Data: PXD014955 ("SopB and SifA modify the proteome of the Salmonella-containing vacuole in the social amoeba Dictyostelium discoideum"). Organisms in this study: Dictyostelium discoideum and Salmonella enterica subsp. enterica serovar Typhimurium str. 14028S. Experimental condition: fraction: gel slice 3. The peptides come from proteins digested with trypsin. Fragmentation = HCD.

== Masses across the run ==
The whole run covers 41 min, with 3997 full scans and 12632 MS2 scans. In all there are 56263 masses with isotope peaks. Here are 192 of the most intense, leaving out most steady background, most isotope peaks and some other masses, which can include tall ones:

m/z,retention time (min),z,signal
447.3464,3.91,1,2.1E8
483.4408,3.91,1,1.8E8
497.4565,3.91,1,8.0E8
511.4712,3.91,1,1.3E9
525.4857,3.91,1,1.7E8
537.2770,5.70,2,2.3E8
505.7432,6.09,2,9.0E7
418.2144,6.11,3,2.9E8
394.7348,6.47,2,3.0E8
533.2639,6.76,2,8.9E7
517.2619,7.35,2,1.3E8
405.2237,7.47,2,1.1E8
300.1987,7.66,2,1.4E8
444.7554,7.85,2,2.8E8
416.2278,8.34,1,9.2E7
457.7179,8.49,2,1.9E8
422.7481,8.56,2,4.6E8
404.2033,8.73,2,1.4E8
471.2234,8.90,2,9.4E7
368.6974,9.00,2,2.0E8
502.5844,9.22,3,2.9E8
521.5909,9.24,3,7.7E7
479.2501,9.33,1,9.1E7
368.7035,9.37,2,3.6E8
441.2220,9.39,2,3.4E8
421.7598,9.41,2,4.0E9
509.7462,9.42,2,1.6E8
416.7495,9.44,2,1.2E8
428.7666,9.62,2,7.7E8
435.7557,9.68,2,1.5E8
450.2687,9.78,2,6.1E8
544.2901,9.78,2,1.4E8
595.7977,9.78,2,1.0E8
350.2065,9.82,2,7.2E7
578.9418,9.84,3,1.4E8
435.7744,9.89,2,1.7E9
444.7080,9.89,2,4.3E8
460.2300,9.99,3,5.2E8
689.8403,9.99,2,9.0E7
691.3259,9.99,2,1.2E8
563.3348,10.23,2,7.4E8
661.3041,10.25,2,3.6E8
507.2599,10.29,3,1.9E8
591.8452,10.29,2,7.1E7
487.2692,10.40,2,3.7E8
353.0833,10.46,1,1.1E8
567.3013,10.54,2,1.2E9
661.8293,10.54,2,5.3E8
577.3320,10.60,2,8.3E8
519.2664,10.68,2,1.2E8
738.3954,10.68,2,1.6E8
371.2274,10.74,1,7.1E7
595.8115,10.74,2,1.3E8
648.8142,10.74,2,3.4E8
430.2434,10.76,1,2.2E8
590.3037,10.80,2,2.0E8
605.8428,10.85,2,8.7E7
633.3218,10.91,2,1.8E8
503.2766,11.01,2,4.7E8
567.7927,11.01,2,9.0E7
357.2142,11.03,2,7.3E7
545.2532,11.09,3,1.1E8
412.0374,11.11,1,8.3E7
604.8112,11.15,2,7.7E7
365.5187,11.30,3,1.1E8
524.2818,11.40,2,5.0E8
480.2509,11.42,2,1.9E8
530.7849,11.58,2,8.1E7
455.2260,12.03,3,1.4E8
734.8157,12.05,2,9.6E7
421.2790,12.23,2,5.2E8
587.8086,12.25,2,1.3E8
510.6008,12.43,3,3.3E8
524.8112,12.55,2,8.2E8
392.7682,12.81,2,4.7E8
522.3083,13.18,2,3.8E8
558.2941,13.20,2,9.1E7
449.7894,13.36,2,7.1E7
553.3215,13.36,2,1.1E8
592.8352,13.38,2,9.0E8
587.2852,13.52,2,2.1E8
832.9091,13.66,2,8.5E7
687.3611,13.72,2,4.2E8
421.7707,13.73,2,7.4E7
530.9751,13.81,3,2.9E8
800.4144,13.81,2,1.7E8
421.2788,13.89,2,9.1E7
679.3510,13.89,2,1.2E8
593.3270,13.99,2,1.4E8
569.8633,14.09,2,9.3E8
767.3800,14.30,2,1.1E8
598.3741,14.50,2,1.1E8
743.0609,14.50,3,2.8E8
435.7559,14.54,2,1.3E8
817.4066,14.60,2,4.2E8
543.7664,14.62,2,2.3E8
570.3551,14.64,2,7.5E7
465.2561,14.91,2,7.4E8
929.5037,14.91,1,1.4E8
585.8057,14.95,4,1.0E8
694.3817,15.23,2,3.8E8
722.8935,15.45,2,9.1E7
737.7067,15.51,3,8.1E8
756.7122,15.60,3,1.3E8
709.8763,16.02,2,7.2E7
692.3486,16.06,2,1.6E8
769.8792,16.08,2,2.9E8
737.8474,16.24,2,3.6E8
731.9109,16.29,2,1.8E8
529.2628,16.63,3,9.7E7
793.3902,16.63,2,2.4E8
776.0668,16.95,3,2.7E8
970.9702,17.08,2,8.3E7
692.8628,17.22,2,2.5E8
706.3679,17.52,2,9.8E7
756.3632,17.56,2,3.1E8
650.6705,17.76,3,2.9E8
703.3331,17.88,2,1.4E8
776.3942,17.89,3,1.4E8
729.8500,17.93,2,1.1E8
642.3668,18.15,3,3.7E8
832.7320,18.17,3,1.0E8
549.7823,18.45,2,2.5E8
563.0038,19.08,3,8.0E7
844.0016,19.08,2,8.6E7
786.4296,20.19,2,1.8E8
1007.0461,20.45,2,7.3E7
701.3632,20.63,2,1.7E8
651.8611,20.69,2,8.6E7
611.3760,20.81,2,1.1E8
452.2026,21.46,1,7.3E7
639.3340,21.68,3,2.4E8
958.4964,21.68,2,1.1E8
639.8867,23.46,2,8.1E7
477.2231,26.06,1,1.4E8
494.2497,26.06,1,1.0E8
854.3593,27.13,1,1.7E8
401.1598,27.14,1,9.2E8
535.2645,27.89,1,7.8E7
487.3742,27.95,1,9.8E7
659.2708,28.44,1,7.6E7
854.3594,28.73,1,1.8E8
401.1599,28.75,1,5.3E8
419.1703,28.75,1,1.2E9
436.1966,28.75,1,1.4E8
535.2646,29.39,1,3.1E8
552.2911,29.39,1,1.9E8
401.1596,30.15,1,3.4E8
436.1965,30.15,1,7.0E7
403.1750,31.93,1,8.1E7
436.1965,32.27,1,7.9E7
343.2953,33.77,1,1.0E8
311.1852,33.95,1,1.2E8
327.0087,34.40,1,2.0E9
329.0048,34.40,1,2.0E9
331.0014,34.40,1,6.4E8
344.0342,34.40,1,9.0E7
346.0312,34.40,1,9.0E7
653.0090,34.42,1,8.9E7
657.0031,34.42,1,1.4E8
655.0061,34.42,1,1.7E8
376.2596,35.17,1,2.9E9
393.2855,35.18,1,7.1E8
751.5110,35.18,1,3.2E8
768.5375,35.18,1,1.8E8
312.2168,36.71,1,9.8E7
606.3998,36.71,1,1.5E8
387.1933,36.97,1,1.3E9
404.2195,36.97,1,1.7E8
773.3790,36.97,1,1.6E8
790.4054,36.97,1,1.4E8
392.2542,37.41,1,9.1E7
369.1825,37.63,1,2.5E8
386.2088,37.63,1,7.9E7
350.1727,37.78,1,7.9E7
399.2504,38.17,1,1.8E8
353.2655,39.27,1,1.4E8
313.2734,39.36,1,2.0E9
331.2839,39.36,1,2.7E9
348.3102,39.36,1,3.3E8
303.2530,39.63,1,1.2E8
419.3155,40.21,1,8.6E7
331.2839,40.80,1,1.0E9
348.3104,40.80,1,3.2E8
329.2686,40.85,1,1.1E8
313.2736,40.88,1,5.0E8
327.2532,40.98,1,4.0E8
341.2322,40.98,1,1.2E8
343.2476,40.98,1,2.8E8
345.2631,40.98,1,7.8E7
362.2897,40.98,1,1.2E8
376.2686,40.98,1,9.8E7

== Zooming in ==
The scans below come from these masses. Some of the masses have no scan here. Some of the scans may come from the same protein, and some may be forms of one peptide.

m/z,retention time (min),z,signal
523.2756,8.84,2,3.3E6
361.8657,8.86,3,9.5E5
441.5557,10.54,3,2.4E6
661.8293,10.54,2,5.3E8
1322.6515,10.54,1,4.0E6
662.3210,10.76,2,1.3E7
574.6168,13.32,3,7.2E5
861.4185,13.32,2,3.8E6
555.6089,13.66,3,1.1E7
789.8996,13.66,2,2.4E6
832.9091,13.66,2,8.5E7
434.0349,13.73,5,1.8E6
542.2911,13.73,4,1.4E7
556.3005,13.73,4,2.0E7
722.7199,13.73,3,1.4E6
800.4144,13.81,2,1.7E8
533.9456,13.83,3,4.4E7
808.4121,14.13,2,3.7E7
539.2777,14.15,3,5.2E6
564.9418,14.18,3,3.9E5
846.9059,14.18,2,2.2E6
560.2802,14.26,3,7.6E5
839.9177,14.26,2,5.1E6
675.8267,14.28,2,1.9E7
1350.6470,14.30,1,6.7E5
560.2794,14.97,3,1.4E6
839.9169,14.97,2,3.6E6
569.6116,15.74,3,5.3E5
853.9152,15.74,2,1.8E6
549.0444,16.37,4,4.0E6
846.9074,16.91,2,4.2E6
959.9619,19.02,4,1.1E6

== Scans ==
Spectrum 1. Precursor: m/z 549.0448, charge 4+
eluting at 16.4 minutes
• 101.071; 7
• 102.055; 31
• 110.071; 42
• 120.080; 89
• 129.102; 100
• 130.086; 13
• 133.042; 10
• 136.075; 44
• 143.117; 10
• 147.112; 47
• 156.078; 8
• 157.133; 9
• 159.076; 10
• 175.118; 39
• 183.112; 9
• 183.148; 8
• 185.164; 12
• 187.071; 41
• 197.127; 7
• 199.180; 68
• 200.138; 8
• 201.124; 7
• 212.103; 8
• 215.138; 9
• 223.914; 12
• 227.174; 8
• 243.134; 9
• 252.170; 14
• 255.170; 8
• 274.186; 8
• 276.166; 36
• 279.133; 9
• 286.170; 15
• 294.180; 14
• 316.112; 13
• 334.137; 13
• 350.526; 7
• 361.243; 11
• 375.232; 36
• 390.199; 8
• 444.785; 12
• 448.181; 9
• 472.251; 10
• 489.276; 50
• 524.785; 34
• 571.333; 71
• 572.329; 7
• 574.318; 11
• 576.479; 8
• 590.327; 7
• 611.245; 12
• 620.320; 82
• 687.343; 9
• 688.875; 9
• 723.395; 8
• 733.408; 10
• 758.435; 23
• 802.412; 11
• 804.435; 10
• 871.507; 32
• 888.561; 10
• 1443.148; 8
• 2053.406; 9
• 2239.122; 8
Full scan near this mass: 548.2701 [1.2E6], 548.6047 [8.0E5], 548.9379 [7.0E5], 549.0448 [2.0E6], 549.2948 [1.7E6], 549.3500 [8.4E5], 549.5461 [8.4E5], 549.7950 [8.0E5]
Explained peaks:
110.071 H immonium
120.080 F immonium
175.118 y1
252.170 b2-H2O
276.166 y2
375.232 y3
472.251 y4-NH3
489.276 y4
524.785 b8^2
574.318 b9^2
590.327 y5
687.343 y6-NH3
802.412 b13^2
Top candidate: (+27.99)-IKPFHFIHVLDNNTNVTR
How sure: 0.35

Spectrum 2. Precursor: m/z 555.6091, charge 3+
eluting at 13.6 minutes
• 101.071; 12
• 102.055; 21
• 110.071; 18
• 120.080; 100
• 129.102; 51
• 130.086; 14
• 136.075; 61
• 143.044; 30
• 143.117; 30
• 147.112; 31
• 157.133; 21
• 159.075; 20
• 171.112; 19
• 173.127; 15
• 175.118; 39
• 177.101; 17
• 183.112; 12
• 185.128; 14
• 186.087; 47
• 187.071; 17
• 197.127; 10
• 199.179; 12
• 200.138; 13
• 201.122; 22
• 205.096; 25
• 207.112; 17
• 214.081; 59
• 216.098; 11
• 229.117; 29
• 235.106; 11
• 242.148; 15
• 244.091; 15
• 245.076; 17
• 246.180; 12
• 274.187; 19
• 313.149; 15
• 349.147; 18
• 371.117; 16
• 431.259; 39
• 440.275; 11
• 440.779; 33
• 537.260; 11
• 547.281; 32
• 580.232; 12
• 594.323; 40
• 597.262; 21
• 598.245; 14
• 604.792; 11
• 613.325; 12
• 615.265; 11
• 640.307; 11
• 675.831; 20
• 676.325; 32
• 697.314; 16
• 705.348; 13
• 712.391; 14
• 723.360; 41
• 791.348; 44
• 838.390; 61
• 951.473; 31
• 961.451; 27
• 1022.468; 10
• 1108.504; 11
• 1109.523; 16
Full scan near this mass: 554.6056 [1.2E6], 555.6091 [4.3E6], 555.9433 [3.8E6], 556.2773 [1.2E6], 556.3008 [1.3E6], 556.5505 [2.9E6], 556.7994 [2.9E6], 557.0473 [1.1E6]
Explained peaks:
101.071 Q immonium
102.055 E immonium
129.102 y1-H2O
130.086 y1-NH3
136.075 Y immonium
147.112 y1
216.098 a2
244.091 b2
246.180 y2
349.147 YGQ internal
431.259 y4
594.323 y5
597.262 b6-H2O
598.245 b6-NH3
615.265 b6
697.314 b7-NH3
705.348 y6-H2O
723.360 y6
838.390 y7
951.473 y8
Top candidate: NENGSLVLDEYGQVK
How sure: 0.99

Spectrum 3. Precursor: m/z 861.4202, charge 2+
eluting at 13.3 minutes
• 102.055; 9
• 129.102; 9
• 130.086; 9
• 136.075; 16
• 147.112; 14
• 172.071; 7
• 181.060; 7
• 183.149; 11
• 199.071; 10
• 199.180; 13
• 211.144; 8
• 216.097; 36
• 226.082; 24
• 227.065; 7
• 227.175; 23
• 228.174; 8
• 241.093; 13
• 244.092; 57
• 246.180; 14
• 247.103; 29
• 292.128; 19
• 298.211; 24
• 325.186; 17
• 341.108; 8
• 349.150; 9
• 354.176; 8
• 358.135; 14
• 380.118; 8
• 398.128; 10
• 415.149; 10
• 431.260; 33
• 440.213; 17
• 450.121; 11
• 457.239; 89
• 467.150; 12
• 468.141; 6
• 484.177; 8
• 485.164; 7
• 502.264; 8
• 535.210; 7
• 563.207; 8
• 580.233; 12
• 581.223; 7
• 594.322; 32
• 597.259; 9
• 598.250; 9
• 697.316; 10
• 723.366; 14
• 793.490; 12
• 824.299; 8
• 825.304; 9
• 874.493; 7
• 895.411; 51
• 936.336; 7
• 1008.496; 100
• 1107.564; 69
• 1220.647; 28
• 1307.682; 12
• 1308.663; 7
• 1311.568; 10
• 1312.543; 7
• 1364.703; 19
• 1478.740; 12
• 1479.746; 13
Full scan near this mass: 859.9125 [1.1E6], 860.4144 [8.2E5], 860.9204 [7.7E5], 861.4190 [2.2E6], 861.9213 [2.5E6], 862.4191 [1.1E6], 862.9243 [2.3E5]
Compared with scan 2, this peptide measures about 57.02 Da heavier. Recurring here: that scan's b2, y1, y2, y4, y5 and y6. Shifted by that mass: scan 2's y7 to 895.411, y8 to 1008.496.
Explained peaks:
102.055 E immonium
129.102 y1-H2O
130.086 y1-NH3
136.075 Y immonium
147.112 y1
172.071 NG internal
216.097 a2
226.082 b2-H2O
227.065 b2-NH3
244.092 b2
246.180 y2
341.108 b3-NH3
349.150 YGQ internal
358.135 b3
398.128 b4-NH3
431.260 y4
484.177 b5-H2O
485.164 b5-NH3
594.322 y5
597.259 b6-H2O
598.250 b6-NH3
697.316 b7-NH3
723.366 y6
895.411 y7
1008.496 y8
1107.564 y9
1220.647 y10
1307.682 y11
1364.703 y12
1478.740 y13
1479.746 y13 isotope
Top candidate: NENGSLVLD(+57.02)EYGQVK
How sure: 0.85

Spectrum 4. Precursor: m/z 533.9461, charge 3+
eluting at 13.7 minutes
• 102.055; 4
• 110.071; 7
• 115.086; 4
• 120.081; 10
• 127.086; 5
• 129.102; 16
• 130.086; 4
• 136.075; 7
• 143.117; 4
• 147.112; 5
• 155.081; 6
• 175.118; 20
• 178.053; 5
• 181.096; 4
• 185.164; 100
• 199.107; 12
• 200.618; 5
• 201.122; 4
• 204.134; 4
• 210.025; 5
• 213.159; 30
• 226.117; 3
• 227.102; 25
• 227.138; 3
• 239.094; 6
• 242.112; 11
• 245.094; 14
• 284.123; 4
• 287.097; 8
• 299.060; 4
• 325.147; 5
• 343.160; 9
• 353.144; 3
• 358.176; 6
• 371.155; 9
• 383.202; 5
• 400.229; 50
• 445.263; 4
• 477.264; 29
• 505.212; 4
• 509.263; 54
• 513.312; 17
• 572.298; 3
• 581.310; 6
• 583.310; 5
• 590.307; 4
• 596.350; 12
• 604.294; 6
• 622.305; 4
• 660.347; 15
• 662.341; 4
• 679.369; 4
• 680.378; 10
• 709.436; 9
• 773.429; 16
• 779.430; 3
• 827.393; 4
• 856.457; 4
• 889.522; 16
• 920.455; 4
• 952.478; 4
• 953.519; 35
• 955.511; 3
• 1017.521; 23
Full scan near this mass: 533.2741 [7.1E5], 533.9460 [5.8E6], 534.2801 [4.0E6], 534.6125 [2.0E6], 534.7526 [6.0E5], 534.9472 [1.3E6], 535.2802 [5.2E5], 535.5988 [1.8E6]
Explained peaks:
102.055 E immonium
127.086 GP-CO internal
155.081 GP internal
175.118 y1
185.164 a2
199.107 PE-CO internal
200.618 y3^2
213.159 b2
226.117 PQ internal
227.102 PE internal
242.112 SGP internal
245.094 PM(+15.99) internal
284.123 GPE internal
358.176 PM(+15.99)I internal
371.155 SGPE internal
383.202 y3-NH3
400.229 y3
477.264 y8-CH4SO^2
505.212 PM(+15.99)IM(+15.99) internal
509.263 y8^2
513.312 y4
583.310 b6
590.307 y10-CH4SO^2
596.350 y5-CH4SO
622.305 y10^2
660.347 y5
709.436 y6-CH4SO
773.429 y6
827.393 b8
953.519 y8-CH4SO
1017.521 y8
Top candidate: LVSGPEPM(+15.99)IM(+15.99)IPQR
How sure: 0.99

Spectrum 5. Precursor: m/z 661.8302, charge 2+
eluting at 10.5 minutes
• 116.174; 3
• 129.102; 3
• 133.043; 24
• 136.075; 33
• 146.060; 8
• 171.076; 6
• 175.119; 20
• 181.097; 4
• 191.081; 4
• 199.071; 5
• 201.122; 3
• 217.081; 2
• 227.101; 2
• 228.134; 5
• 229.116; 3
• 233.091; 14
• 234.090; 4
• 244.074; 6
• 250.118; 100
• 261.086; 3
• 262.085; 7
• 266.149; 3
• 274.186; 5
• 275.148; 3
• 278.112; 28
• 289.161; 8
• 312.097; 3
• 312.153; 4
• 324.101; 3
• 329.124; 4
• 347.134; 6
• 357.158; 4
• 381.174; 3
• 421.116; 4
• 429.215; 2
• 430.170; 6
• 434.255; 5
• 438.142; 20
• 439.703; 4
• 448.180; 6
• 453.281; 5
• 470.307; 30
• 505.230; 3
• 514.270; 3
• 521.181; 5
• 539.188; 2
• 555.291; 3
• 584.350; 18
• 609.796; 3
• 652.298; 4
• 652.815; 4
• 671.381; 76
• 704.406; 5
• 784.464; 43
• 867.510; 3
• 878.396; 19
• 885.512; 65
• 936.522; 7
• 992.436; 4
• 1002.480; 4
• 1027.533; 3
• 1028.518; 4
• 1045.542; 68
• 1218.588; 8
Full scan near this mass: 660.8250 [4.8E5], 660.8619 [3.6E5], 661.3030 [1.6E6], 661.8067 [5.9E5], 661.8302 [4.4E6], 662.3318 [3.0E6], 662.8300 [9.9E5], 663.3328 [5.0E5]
Explained peaks:
133.043 C(cam) immonium
136.075 Y immonium
175.119 y1
201.122 IS internal
234.090 C(+57.02)T-CO internal
244.074 C(+57.02)T-H2O internal
250.118 a2
261.086 b2-NH3
262.085 C(+57.02)T internal
274.186 y2
278.112 b2
324.101 YC(+57.02) internal
421.116 b3-NH3
434.255 y8-H2O^2
438.142 b3
453.281 y4-NH3
470.307 y4
514.270 y9-H2O^2
521.181 b4-H2O
539.188 b4
584.350 y5
671.381 y6
784.464 y7
867.510 y8-H2O
885.512 y8
1027.533 y9-H2O
1028.518 y9-NH3
1045.542 y9
Top candidate: NYC(+57.02)TISNPVVR
How sure: 0.99

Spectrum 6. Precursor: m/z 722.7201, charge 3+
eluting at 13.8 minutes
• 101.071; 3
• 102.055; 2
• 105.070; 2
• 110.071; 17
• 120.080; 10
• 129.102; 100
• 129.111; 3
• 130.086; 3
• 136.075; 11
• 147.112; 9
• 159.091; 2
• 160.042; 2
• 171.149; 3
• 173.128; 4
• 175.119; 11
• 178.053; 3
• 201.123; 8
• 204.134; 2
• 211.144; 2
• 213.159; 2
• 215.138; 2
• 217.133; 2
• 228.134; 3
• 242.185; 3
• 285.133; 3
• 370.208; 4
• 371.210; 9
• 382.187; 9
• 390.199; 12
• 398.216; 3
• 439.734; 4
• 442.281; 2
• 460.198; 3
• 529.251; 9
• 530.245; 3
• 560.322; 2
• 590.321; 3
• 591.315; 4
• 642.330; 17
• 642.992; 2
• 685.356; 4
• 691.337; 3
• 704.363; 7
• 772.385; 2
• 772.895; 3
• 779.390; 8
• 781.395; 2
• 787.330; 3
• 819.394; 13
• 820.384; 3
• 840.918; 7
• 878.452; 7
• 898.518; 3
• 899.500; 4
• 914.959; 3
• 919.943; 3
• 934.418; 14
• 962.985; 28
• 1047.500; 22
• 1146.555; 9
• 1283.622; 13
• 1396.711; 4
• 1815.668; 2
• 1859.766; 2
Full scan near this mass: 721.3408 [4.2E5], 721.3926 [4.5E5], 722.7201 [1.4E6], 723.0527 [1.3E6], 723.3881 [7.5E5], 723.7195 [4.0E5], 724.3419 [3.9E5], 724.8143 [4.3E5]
Explained peaks:
110.071 H immonium
120.080 F immonium
129.111 R immonium
175.119 y1
242.185 b2
382.187 PFH internal
398.216 HFI internal
529.251 PFHF internal
560.322 b9^2
590.321 y5
704.363 y6
772.385 y13^2
779.390 PFHFIH internal
819.394 y7
840.918 y14^2
934.418 y8
962.985 y16^2
1047.500 y9
1146.555 y10
1283.622 y11
1396.711 y12
Top candidate: IKPFHFIHVLDN(+0.98)NTNVTR
How sure: 0.95

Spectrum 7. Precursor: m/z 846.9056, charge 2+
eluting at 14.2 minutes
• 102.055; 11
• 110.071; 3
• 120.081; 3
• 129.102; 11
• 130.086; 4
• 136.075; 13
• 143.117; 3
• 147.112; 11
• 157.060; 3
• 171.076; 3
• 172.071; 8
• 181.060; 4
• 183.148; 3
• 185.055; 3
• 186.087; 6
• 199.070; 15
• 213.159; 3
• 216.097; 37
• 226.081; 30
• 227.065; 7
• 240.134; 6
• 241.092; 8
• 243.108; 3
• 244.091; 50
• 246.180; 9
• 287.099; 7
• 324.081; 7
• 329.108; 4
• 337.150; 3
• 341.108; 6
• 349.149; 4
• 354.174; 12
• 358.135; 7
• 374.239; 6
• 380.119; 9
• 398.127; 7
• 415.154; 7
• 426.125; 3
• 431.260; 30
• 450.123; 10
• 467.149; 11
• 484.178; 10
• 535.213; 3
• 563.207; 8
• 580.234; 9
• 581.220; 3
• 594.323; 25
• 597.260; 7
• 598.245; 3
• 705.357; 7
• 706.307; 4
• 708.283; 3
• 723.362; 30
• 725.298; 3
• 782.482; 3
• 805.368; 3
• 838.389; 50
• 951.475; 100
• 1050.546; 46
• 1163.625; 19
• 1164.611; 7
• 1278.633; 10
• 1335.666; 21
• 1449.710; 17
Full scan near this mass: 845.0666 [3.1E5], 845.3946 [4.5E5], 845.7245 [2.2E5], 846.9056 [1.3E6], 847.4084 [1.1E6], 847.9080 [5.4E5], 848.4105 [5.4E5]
Relative to scan 2, the neutral mass is about 27.99 Da heavier. The peaks in common include scan 2's b2, y1, y2, y4, y5, y6, y7 and y8.
Explained peaks:
102.055 E immonium
129.102 y1-H2O
130.086 y1-NH3
136.075 Y immonium
147.112 y1
172.071 NG internal
186.087 GQ internal
213.159 LV internal
216.097 a2
226.081 b2-H2O
227.065 b2-NH3
244.091 b2
246.180 y2
287.099 NGS(+27.99) internal
341.108 b3-NH3
349.149 YGQ internal
358.135 b3
374.239 y3
398.127 b4-NH3
415.154 b4
431.260 y4
594.323 y5
705.357 y6-H2O
723.362 y6
725.298 b7-NH3
838.389 y7
951.475 y8
1050.546 y9
1163.625 y10
1335.666 y12
1449.710 y13
Top candidate: NENGS(+27.99)LVLDEYGQVK
How sure: 0.90

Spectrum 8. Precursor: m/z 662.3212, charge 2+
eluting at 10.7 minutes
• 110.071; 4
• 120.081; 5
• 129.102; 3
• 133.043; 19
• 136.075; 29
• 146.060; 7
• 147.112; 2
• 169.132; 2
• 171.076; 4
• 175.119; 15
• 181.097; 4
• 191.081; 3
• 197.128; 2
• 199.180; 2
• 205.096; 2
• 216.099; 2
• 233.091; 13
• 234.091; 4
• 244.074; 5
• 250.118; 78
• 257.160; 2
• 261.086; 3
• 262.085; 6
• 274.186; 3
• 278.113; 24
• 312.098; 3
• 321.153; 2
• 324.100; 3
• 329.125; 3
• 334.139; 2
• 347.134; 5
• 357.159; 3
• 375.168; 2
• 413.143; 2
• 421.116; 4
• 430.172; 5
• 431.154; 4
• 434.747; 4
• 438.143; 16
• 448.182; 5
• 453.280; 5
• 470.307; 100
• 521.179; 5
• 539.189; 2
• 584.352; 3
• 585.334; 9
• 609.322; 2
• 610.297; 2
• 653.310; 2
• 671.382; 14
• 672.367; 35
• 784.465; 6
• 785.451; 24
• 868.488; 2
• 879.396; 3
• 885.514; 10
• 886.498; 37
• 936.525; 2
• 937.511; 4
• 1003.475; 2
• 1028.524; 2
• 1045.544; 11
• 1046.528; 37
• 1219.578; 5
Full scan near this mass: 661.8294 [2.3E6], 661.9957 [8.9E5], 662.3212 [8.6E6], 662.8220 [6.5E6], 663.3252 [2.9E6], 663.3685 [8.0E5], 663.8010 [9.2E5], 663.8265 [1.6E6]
Relative to scan 5, the neutral mass is about 0.98 Da heavier. Shared peaks include that scan's b2, b3, b4, y1, y2 and y4. Moved by the same mass: that scan's y5 to 585.334, y6 to 672.367, y7 to 785.451, y8 to 886.498, y9 to 1046.528.
Explained peaks:
133.043 C(cam) immonium
136.075 Y immonium
169.132 PV-CO internal
175.119 y1
197.128 PV internal
234.091 C(+57.02)T-CO internal
244.074 C(+57.02)T-H2O internal
250.118 a2
257.160 y2-NH3
261.086 b2-NH3
262.085 C(+57.02)T internal
274.186 y2
278.113 b2
324.100 YC(+57.02) internal
357.159 C(+57.02)TI-H2O internal
375.168 C(+57.02)TI internal
421.116 b3-NH3
434.747 y8-H2O^2
438.143 b3
453.280 y4-NH3
470.307 y4
521.179 b4-H2O
539.189 b4
585.334 y5
653.310 prec-H2O^2
672.367 y6
785.451 y7
868.488 y8-H2O
886.498 y8
1028.524 y9-H2O
1046.528 y9
Top candidate: NYC(+57.02)TISN(+0.98)PVVR
How sure: 0.99

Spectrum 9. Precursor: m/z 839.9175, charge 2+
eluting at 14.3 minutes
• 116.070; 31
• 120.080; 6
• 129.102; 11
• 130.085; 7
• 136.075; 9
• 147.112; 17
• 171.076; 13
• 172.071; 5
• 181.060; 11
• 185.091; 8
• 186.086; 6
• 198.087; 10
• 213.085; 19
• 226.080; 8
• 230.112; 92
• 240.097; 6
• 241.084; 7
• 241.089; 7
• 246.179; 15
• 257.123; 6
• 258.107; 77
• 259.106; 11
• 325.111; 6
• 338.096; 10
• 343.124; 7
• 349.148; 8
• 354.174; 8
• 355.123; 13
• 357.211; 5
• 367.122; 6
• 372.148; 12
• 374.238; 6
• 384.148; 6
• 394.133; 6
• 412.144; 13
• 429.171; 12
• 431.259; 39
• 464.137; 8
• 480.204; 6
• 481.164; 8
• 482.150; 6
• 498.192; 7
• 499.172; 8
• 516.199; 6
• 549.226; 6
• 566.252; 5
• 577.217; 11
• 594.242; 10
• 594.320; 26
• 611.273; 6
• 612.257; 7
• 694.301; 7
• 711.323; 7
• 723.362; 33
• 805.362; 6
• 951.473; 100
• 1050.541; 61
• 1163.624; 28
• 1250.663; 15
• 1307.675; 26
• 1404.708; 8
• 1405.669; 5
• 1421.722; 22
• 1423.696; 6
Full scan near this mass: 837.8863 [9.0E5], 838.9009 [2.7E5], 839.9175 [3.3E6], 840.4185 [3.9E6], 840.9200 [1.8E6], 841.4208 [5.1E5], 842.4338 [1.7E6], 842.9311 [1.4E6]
Against scan 2, this peptide measures about 14.01 Da heavier. The peaks in common include scan 2's y1, y2, y4, y5, y6 and y8. Moved by the same mass: that scan's b2 to 258.107.
Explained peaks:
129.102 y1-H2O
130.085 y1-NH3
136.075 Y immonium
147.112 y1
172.071 NG internal
186.086 GQ internal
230.112 a2
240.097 b2-H2O
241.084 b2-NH3
246.179 y2
258.107 b2
349.148 YGQ internal
355.123 b3-NH3
357.211 y3-NH3
372.148 b3
374.238 y3
412.144 b4-NH3
429.171 b4
431.259 y4
498.192 b5-H2O
499.172 b5-NH3
516.199 b5
594.320 y5
611.273 b6-H2O
612.257 b6-NH3
711.323 b7-NH3
723.362 y6
951.473 y8
1050.541 y9
1163.624 y10
1250.663 y11
1307.675 y12
1421.722 y13
Top candidate: NE(+14.02)NGSLVLDEYGQVK
How sure: 0.90

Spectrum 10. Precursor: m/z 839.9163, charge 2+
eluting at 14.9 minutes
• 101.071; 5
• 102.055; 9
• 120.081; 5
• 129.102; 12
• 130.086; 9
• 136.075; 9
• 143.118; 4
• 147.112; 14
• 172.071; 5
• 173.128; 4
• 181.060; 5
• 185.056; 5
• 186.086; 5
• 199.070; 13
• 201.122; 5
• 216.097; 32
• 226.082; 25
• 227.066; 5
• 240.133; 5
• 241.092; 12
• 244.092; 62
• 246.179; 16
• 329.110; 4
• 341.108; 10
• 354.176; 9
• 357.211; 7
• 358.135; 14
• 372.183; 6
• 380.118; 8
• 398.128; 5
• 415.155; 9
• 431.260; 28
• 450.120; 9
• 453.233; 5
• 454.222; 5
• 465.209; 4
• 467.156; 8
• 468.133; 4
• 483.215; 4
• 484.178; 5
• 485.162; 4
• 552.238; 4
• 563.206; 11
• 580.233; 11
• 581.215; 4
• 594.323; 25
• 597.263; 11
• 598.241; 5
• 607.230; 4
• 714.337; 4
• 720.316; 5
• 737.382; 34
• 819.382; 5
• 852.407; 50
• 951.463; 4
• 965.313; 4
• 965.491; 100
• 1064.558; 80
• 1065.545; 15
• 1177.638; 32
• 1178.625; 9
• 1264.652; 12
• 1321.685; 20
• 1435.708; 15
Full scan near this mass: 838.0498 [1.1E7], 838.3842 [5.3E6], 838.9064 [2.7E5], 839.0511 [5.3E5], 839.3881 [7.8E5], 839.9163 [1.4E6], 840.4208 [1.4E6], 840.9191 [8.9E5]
The same precursor as scan 9. A modification may sit on another residue here, which would move the fragments between the two sites. Recurring here: that scan's y1, y2, y4 and y5.
Explained peaks:
101.071 Q immonium
102.055 E immonium
129.102 y1-H2O
130.086 y1-NH3
136.075 Y immonium
147.112 y1
172.071 NG internal
173.128 SL-CO internal
186.086 GQ internal
201.122 SL internal
216.097 a2
226.082 b2-H2O
227.066 b2-NH3
244.092 b2
246.179 y2
341.108 b3-NH3
357.211 y3-NH3
358.135 b3
398.128 b4-NH3
415.155 b4
431.260 y4
484.178 b5-H2O
485.162 b5-NH3
594.323 y5
597.263 b6-H2O
598.241 b6-NH3
714.337 b7
737.382 y6
852.407 y7
965.491 y8
1064.558 y9
1177.638 y10
1321.685 y12
Top candidate: NENGSLVLDE(+14.02)YGQVK
How sure: 0.90

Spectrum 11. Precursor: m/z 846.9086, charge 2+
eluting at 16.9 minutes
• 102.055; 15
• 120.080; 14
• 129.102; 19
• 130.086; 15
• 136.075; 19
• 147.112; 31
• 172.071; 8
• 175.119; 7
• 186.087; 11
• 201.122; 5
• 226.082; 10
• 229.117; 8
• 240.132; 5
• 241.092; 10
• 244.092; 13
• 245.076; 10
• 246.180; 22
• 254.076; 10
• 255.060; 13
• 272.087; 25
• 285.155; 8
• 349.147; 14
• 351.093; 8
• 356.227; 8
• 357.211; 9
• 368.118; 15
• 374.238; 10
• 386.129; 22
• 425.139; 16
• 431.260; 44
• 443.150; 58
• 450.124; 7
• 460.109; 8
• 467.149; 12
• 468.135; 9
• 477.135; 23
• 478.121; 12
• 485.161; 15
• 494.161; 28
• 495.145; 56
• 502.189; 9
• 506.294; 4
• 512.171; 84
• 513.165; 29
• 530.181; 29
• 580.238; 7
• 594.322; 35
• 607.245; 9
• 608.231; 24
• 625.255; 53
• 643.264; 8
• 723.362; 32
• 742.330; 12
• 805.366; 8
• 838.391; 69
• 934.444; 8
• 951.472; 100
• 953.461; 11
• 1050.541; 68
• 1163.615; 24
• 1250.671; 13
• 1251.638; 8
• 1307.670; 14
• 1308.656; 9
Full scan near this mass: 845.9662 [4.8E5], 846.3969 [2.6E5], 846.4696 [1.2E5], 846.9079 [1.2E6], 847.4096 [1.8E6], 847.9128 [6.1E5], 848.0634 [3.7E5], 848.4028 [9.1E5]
Same precursor as scan 7, but 3 min later. A modification may sit on another residue here, which would move the fragments between the two sites. Recurring here: scan 7's y3, y4, y5, y6, y7, y8, y9 and y10.
Explained peaks:
102.055 E immonium
129.102 y1-H2O
130.086 y1-NH3
136.075 Y immonium
147.112 y1
172.071 NG internal
186.087 GQ internal
201.122 SL internal
229.117 LD internal
244.092 a2
245.076 DE internal
246.180 y2
254.076 b2-H2O
255.060 b2-NH3
272.087 b2
285.155 GQV internal
349.147 YGQ internal
356.227 y3-H2O
357.211 y3-NH3
368.118 b3-H2O
374.238 y3
386.129 b3
425.139 b4-H2O
431.260 y4
443.150 b4
502.189 a5
512.171 b5-H2O
530.181 b5
594.322 y5
625.255 b6-H2O
643.264 b6
723.362 y6
742.330 b7
838.391 y7
934.444 y8-NH3
951.472 y8
1050.541 y9
1163.615 y10
1307.670 y12
Top candidate: (+27.99)-NENGSLVLDEYGQVK
How sure: 0.85

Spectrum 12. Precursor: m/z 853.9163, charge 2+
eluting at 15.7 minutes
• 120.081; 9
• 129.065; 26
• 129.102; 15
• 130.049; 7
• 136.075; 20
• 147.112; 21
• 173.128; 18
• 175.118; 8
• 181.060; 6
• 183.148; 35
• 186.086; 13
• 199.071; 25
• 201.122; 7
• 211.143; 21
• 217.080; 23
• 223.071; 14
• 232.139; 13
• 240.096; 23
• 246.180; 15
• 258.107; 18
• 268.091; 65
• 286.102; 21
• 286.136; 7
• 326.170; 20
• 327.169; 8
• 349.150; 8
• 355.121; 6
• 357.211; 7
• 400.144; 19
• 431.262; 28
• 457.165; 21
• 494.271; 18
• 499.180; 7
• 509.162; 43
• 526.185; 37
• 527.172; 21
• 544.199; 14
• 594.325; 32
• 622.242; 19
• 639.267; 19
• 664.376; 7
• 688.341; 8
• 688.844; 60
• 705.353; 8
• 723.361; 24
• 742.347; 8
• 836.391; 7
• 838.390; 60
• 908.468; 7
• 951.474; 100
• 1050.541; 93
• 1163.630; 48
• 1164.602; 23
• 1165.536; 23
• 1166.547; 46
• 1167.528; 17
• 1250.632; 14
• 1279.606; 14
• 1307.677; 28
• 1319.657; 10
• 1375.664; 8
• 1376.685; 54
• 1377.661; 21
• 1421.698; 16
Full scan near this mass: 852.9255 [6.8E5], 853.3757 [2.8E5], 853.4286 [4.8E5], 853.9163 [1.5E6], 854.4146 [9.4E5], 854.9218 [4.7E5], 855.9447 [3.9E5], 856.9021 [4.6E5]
Relative to scan 3, this peptide measures about 15.01 Da lighter. Recurring here: scan 3's y1, y2, y4, y5 and y6.
Explained peaks:
129.065 a1
129.102 y1-H2O
136.075 Y immonium
147.112 y1
173.128 SL-CO internal
186.086 GQ internal
201.122 SL internal
246.180 y2
258.107 a2
268.091 b2-H2O
286.102 b2
349.150 YGQ internal
357.211 y3-NH3
400.144 b3
431.262 y4
457.165 b4
526.185 b5-H2O
527.172 b5-NH3
544.199 b5
594.325 y5
639.267 b6-H2O
705.353 y6-H2O
723.361 y6
838.390 y7
951.474 y8
1050.541 y9
1163.630 y10
1307.677 y12
Top candidate: (+42.01)-NENGSLVLDEYGQVK
How sure: 0.90

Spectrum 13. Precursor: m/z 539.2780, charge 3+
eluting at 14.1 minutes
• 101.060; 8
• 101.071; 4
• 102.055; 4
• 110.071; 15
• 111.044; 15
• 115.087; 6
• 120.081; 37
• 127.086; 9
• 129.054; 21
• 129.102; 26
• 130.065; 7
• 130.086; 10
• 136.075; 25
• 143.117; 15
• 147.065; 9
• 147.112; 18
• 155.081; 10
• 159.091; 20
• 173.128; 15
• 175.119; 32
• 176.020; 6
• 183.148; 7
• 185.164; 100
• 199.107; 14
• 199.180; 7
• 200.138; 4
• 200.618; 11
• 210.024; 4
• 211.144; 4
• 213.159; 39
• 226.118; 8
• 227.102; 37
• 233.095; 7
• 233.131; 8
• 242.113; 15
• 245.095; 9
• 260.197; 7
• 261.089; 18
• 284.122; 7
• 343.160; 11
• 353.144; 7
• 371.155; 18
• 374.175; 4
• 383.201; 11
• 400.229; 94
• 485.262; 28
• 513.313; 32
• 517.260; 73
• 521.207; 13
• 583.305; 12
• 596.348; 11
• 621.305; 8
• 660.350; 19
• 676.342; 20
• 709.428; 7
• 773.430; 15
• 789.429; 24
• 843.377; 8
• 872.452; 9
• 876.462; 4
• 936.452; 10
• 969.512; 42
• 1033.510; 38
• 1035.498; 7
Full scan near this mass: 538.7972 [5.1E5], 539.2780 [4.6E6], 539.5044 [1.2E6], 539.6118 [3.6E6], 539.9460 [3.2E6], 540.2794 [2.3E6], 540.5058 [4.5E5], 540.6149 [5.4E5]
Relative to scan 4, this peptide measures about 16.00 Da heavier. Recurring here: scan 4's b2, b6, y1, y3, y3^2, y4, y5 and y6. Shifted by that mass, divided by the ion's charge: that scan's b8 to 843.377, y8 to 1033.510, y8^2 to 517.260.
Explained peaks:
101.071 Q immonium
102.055 E immonium
127.086 GP-CO internal
155.081 GP internal
175.119 y1
183.148 IP-CO internal
185.164 a2
199.107 PE-CO internal
200.618 y3^2
211.144 IP internal
213.159 b2
226.118 PQ internal
227.102 PE internal
233.095 PM(+31.99)-CO internal
242.113 SGP internal
261.089 PM(+31.99) internal
284.122 GPE internal
371.155 SGPE internal
374.175 PM(+31.99)I internal
383.201 y3-NH3
400.229 y3
485.262 y8-CH4SO^2
513.313 y4
517.260 y8^2
521.207 PM(+31.99)IM(+15.99) internal
583.305 b6
596.348 y5-CH4SO
621.305 y10-H2O^2
660.350 y5
709.428 y6-CH4SO
773.430 y6
843.377 b8
936.452 y7
969.512 y8-CH4SO
1033.510 y8
Top candidate: LVSGPEPM(+31.99)IM(+15.99)IPQR
How sure: 0.90

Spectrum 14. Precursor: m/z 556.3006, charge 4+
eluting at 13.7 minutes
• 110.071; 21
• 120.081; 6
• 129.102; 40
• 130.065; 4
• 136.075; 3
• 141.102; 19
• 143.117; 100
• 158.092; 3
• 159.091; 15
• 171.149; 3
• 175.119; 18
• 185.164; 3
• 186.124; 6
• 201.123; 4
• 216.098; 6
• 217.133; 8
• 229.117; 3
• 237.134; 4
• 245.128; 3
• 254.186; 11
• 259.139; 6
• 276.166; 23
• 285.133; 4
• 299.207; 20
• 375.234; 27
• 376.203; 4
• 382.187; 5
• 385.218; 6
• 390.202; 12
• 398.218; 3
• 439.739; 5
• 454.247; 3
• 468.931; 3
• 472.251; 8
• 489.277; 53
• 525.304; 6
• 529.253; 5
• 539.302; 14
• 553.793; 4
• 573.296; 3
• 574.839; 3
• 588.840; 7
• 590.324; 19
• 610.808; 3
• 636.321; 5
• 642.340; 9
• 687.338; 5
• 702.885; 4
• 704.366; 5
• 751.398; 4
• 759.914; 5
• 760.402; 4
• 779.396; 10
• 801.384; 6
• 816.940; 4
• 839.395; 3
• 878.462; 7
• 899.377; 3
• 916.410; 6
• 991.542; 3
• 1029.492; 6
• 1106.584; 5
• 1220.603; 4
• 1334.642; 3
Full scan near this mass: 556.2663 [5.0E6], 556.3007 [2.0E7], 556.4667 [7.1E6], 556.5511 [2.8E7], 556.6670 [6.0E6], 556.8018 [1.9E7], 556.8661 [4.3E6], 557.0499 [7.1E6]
Relative to scan 6, the neutral mass is about 56.03 Da heavier. Recurring here: scan 6's y1, y5 and y6.
Explained peaks:
110.071 H immonium
120.081 F immonium
141.102 b2-H2O^2
143.117 a1
158.092 y1-NH3
175.119 y1
201.123 VT internal
216.098 NT internal
217.133 PF-CO internal
229.117 LD internal
237.134 HV internal
245.128 PF internal
259.139 y2-NH3
276.166 y2
285.133 FH internal
299.207 b2
375.234 y3
382.187 PFH internal
398.218 HFI internal
468.931 b11^3
472.251 y4-NH3
489.277 y4
529.253 PFHF internal
539.302 b8^2
573.296 y10^2
588.840 b9^2
590.324 y5
642.340 PFHFI internal
687.338 y6-NH3
702.885 b11^2
704.366 y6
751.398 b12-NH3^2
759.914 b12^2
779.396 PFHFIH internal
801.384 y7-NH3
816.940 b13^2
916.410 y8-NH3
1029.492 y9-NH3
Top candidate: (+57.02)-IKPFHFIHVLDNNTNVTR
How sure: 0.55
Other contenders: IK(+57.02)PFHFIHVLDNNTNVTR, probability 0.15
The doubt is over which residue is modified.

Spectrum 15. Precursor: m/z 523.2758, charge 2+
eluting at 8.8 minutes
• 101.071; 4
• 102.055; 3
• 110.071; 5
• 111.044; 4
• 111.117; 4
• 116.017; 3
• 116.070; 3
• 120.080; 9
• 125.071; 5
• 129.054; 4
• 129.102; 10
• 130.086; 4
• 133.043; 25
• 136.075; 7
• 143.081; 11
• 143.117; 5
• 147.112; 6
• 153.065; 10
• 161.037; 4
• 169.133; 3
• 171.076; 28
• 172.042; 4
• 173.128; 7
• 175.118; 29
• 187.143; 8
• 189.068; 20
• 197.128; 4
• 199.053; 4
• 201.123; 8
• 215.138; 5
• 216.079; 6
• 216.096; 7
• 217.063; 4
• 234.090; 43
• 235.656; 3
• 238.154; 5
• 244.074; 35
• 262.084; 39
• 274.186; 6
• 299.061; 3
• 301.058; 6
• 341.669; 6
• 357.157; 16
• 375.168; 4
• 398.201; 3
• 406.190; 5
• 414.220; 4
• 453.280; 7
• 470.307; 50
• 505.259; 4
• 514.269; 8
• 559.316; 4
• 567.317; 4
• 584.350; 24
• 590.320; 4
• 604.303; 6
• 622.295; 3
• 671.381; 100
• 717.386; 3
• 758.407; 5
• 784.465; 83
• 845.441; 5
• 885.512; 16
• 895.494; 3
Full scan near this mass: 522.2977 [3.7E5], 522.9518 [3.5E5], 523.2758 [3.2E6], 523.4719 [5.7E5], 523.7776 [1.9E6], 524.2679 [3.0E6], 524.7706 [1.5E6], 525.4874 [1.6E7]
Against scan 5, the neutral mass is about 277.11 Da lighter. Shared peaks include that scan's y1, y2, y4, y5, y6, y7 and y8. Shifted by that mass: that scan's b4 to 262.084 (b2 here).
Explained peaks:
133.043 a1
169.133 PV-CO internal
173.128 IS-CO internal
175.118 y1
187.143 TI-CO internal
197.128 PV internal
201.123 IS internal
215.138 TI internal
234.090 a2
235.656 y4^2
244.074 b2-H2O
262.084 b2
274.186 y2
357.157 b3-H2O
375.168 b3
398.201 SNPV internal
453.280 y4-NH3
470.307 y4
514.269 prec-H2O^2
567.317 y5-NH3
584.350 y5
671.381 y6
784.465 y7
885.512 y8
Top candidate: C(+57.02)TISNPVVR
How sure: 0.99

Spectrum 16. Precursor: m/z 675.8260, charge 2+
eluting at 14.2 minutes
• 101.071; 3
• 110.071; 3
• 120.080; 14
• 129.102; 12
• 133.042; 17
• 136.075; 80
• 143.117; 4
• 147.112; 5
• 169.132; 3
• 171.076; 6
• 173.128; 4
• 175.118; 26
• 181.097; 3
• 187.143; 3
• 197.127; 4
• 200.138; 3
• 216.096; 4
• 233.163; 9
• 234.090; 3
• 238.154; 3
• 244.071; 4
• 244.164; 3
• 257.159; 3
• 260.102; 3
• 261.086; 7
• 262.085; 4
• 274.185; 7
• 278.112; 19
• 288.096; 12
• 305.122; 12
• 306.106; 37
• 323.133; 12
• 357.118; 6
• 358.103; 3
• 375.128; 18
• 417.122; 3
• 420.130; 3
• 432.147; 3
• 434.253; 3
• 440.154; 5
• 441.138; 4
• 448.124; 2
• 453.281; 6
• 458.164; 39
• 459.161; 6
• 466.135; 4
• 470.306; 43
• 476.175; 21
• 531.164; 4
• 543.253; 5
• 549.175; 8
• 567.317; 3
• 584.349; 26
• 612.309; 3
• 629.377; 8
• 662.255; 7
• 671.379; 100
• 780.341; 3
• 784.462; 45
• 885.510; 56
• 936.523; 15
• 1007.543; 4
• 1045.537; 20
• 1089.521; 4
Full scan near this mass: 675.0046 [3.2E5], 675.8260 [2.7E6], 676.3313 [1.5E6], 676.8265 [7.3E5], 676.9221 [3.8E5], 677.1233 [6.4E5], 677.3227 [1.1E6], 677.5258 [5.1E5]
Compared with scan 5, this peptide measures about 27.99 Da heavier. The peaks in common include that scan's y1, y2, y4, y5, y6, y7, y8 and y9. Moved by the same mass: scan 5's b2 to 306.106, b3 to 466.135.
Explained peaks:
133.042 C(cam) immonium
136.075 Y immonium
169.132 PV-CO internal
175.118 y1
197.127 PV internal
234.090 C(+57.02)T-CO internal
244.071 C(+57.02)T-H2O internal
257.159 y2-NH3
262.085 C(+57.02)T internal
274.185 y2
278.112 a2
288.096 b2-H2O
306.106 b2
434.253 y8-H2O^2
448.124 b3-H2O
453.281 y4-NH3
466.135 b3
470.306 y4
549.175 b4-H2O
567.317 y5-NH3
584.349 y5
662.255 b5-H2O
671.379 y6
784.462 y7
885.510 y8
1045.537 y9
Top candidate: (+27.99)-NYC(+57.02)TISNPVVR
How sure: 0.90

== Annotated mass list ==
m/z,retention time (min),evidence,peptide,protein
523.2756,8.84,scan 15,C(+57.02)TISNPVVR,mvpA
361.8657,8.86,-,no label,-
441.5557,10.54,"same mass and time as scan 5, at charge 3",NYC(+57.02)TISNPVVR,mvpA
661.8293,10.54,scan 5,NYC(+57.02)TISNPVVR,mvpA
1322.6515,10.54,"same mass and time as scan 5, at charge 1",NYC(+57.02)TISNPVVR,mvpA
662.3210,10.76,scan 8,NYC(+57.02)TISN(+0.98)PVVR,mvpA
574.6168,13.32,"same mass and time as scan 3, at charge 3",NENGSLVLD(+57.02)EYGQVK,mvpA
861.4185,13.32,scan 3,NENGSLVLD(+57.02)EYGQVK,mvpA
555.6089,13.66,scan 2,NENGSLVLDEYGQVK,mvpA
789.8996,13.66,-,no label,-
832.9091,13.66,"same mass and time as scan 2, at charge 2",NENGSLVLDEYGQVK,mvpA
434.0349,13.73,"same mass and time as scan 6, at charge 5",IKPFHFIHVLDN(+0.98)NTNVTR,mvpA
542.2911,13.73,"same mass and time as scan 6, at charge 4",IKPFHFIHVLDN(+0.98)NTNVTR,mvpA
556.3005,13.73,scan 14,(+57.02)-IKPFHFIHVLDNNTNVTR (uncertain),"mvpA, if the peptide is right"
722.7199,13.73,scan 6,IKPFHFIHVLDN(+0.98)NTNVTR,mvpA
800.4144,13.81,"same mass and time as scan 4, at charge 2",LVSGPEPM(+15.99)IM(+15.99)IPQR,mvpA
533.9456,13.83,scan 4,LVSGPEPM(+15.99)IM(+15.99)IPQR,mvpA
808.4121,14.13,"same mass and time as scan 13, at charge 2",LVSGPEPM(+31.99)IM(+15.99)IPQR,mvpA
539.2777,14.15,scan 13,LVSGPEPM(+31.99)IM(+15.99)IPQR,mvpA
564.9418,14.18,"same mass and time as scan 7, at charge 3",NENGS(+27.99)LVLDEYGQVK,mvpA
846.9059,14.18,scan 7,NENGS(+27.99)LVLDEYGQVK,mvpA
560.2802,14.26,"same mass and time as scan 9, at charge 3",NE(+14.02)NGSLVLDEYGQVK,mvpA
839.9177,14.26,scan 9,NE(+14.02)NGSLVLDEYGQVK,mvpA
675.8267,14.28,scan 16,(+27.99)-NYC(+57.02)TISNPVVR,mvpA
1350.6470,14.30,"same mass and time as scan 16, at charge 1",(+27.99)-NYC(+57.02)TISNPVVR,mvpA
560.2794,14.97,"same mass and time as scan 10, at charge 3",NENGSLVLDE(+14.02)YGQVK,mvpA
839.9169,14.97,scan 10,NENGSLVLDE(+14.02)YGQVK,mvpA
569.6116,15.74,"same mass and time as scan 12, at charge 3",(+42.01)-NENGSLVLDEYGQVK,mvpA
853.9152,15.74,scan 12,(+42.01)-NENGSLVLDEYGQVK,mvpA
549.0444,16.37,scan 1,(+27.99)-IKPFHFIHVLDNNTNVTR (only a guess),"mvpA, if the peptide is right"
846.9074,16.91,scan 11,(+27.99)-NENGSLVLDEYGQVK,mvpA
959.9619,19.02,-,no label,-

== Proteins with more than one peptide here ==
- Scans 2, 3, 4, 5, 6, 7, 8, 9, 10, 11, 12, 13, 15 and 16: 5 peptides of Major vault protein alpha (mvpA, P34118). These scans cover residues 10-27 and 43-82 of its 843 residues. Scans 1 and 14 may belong here too.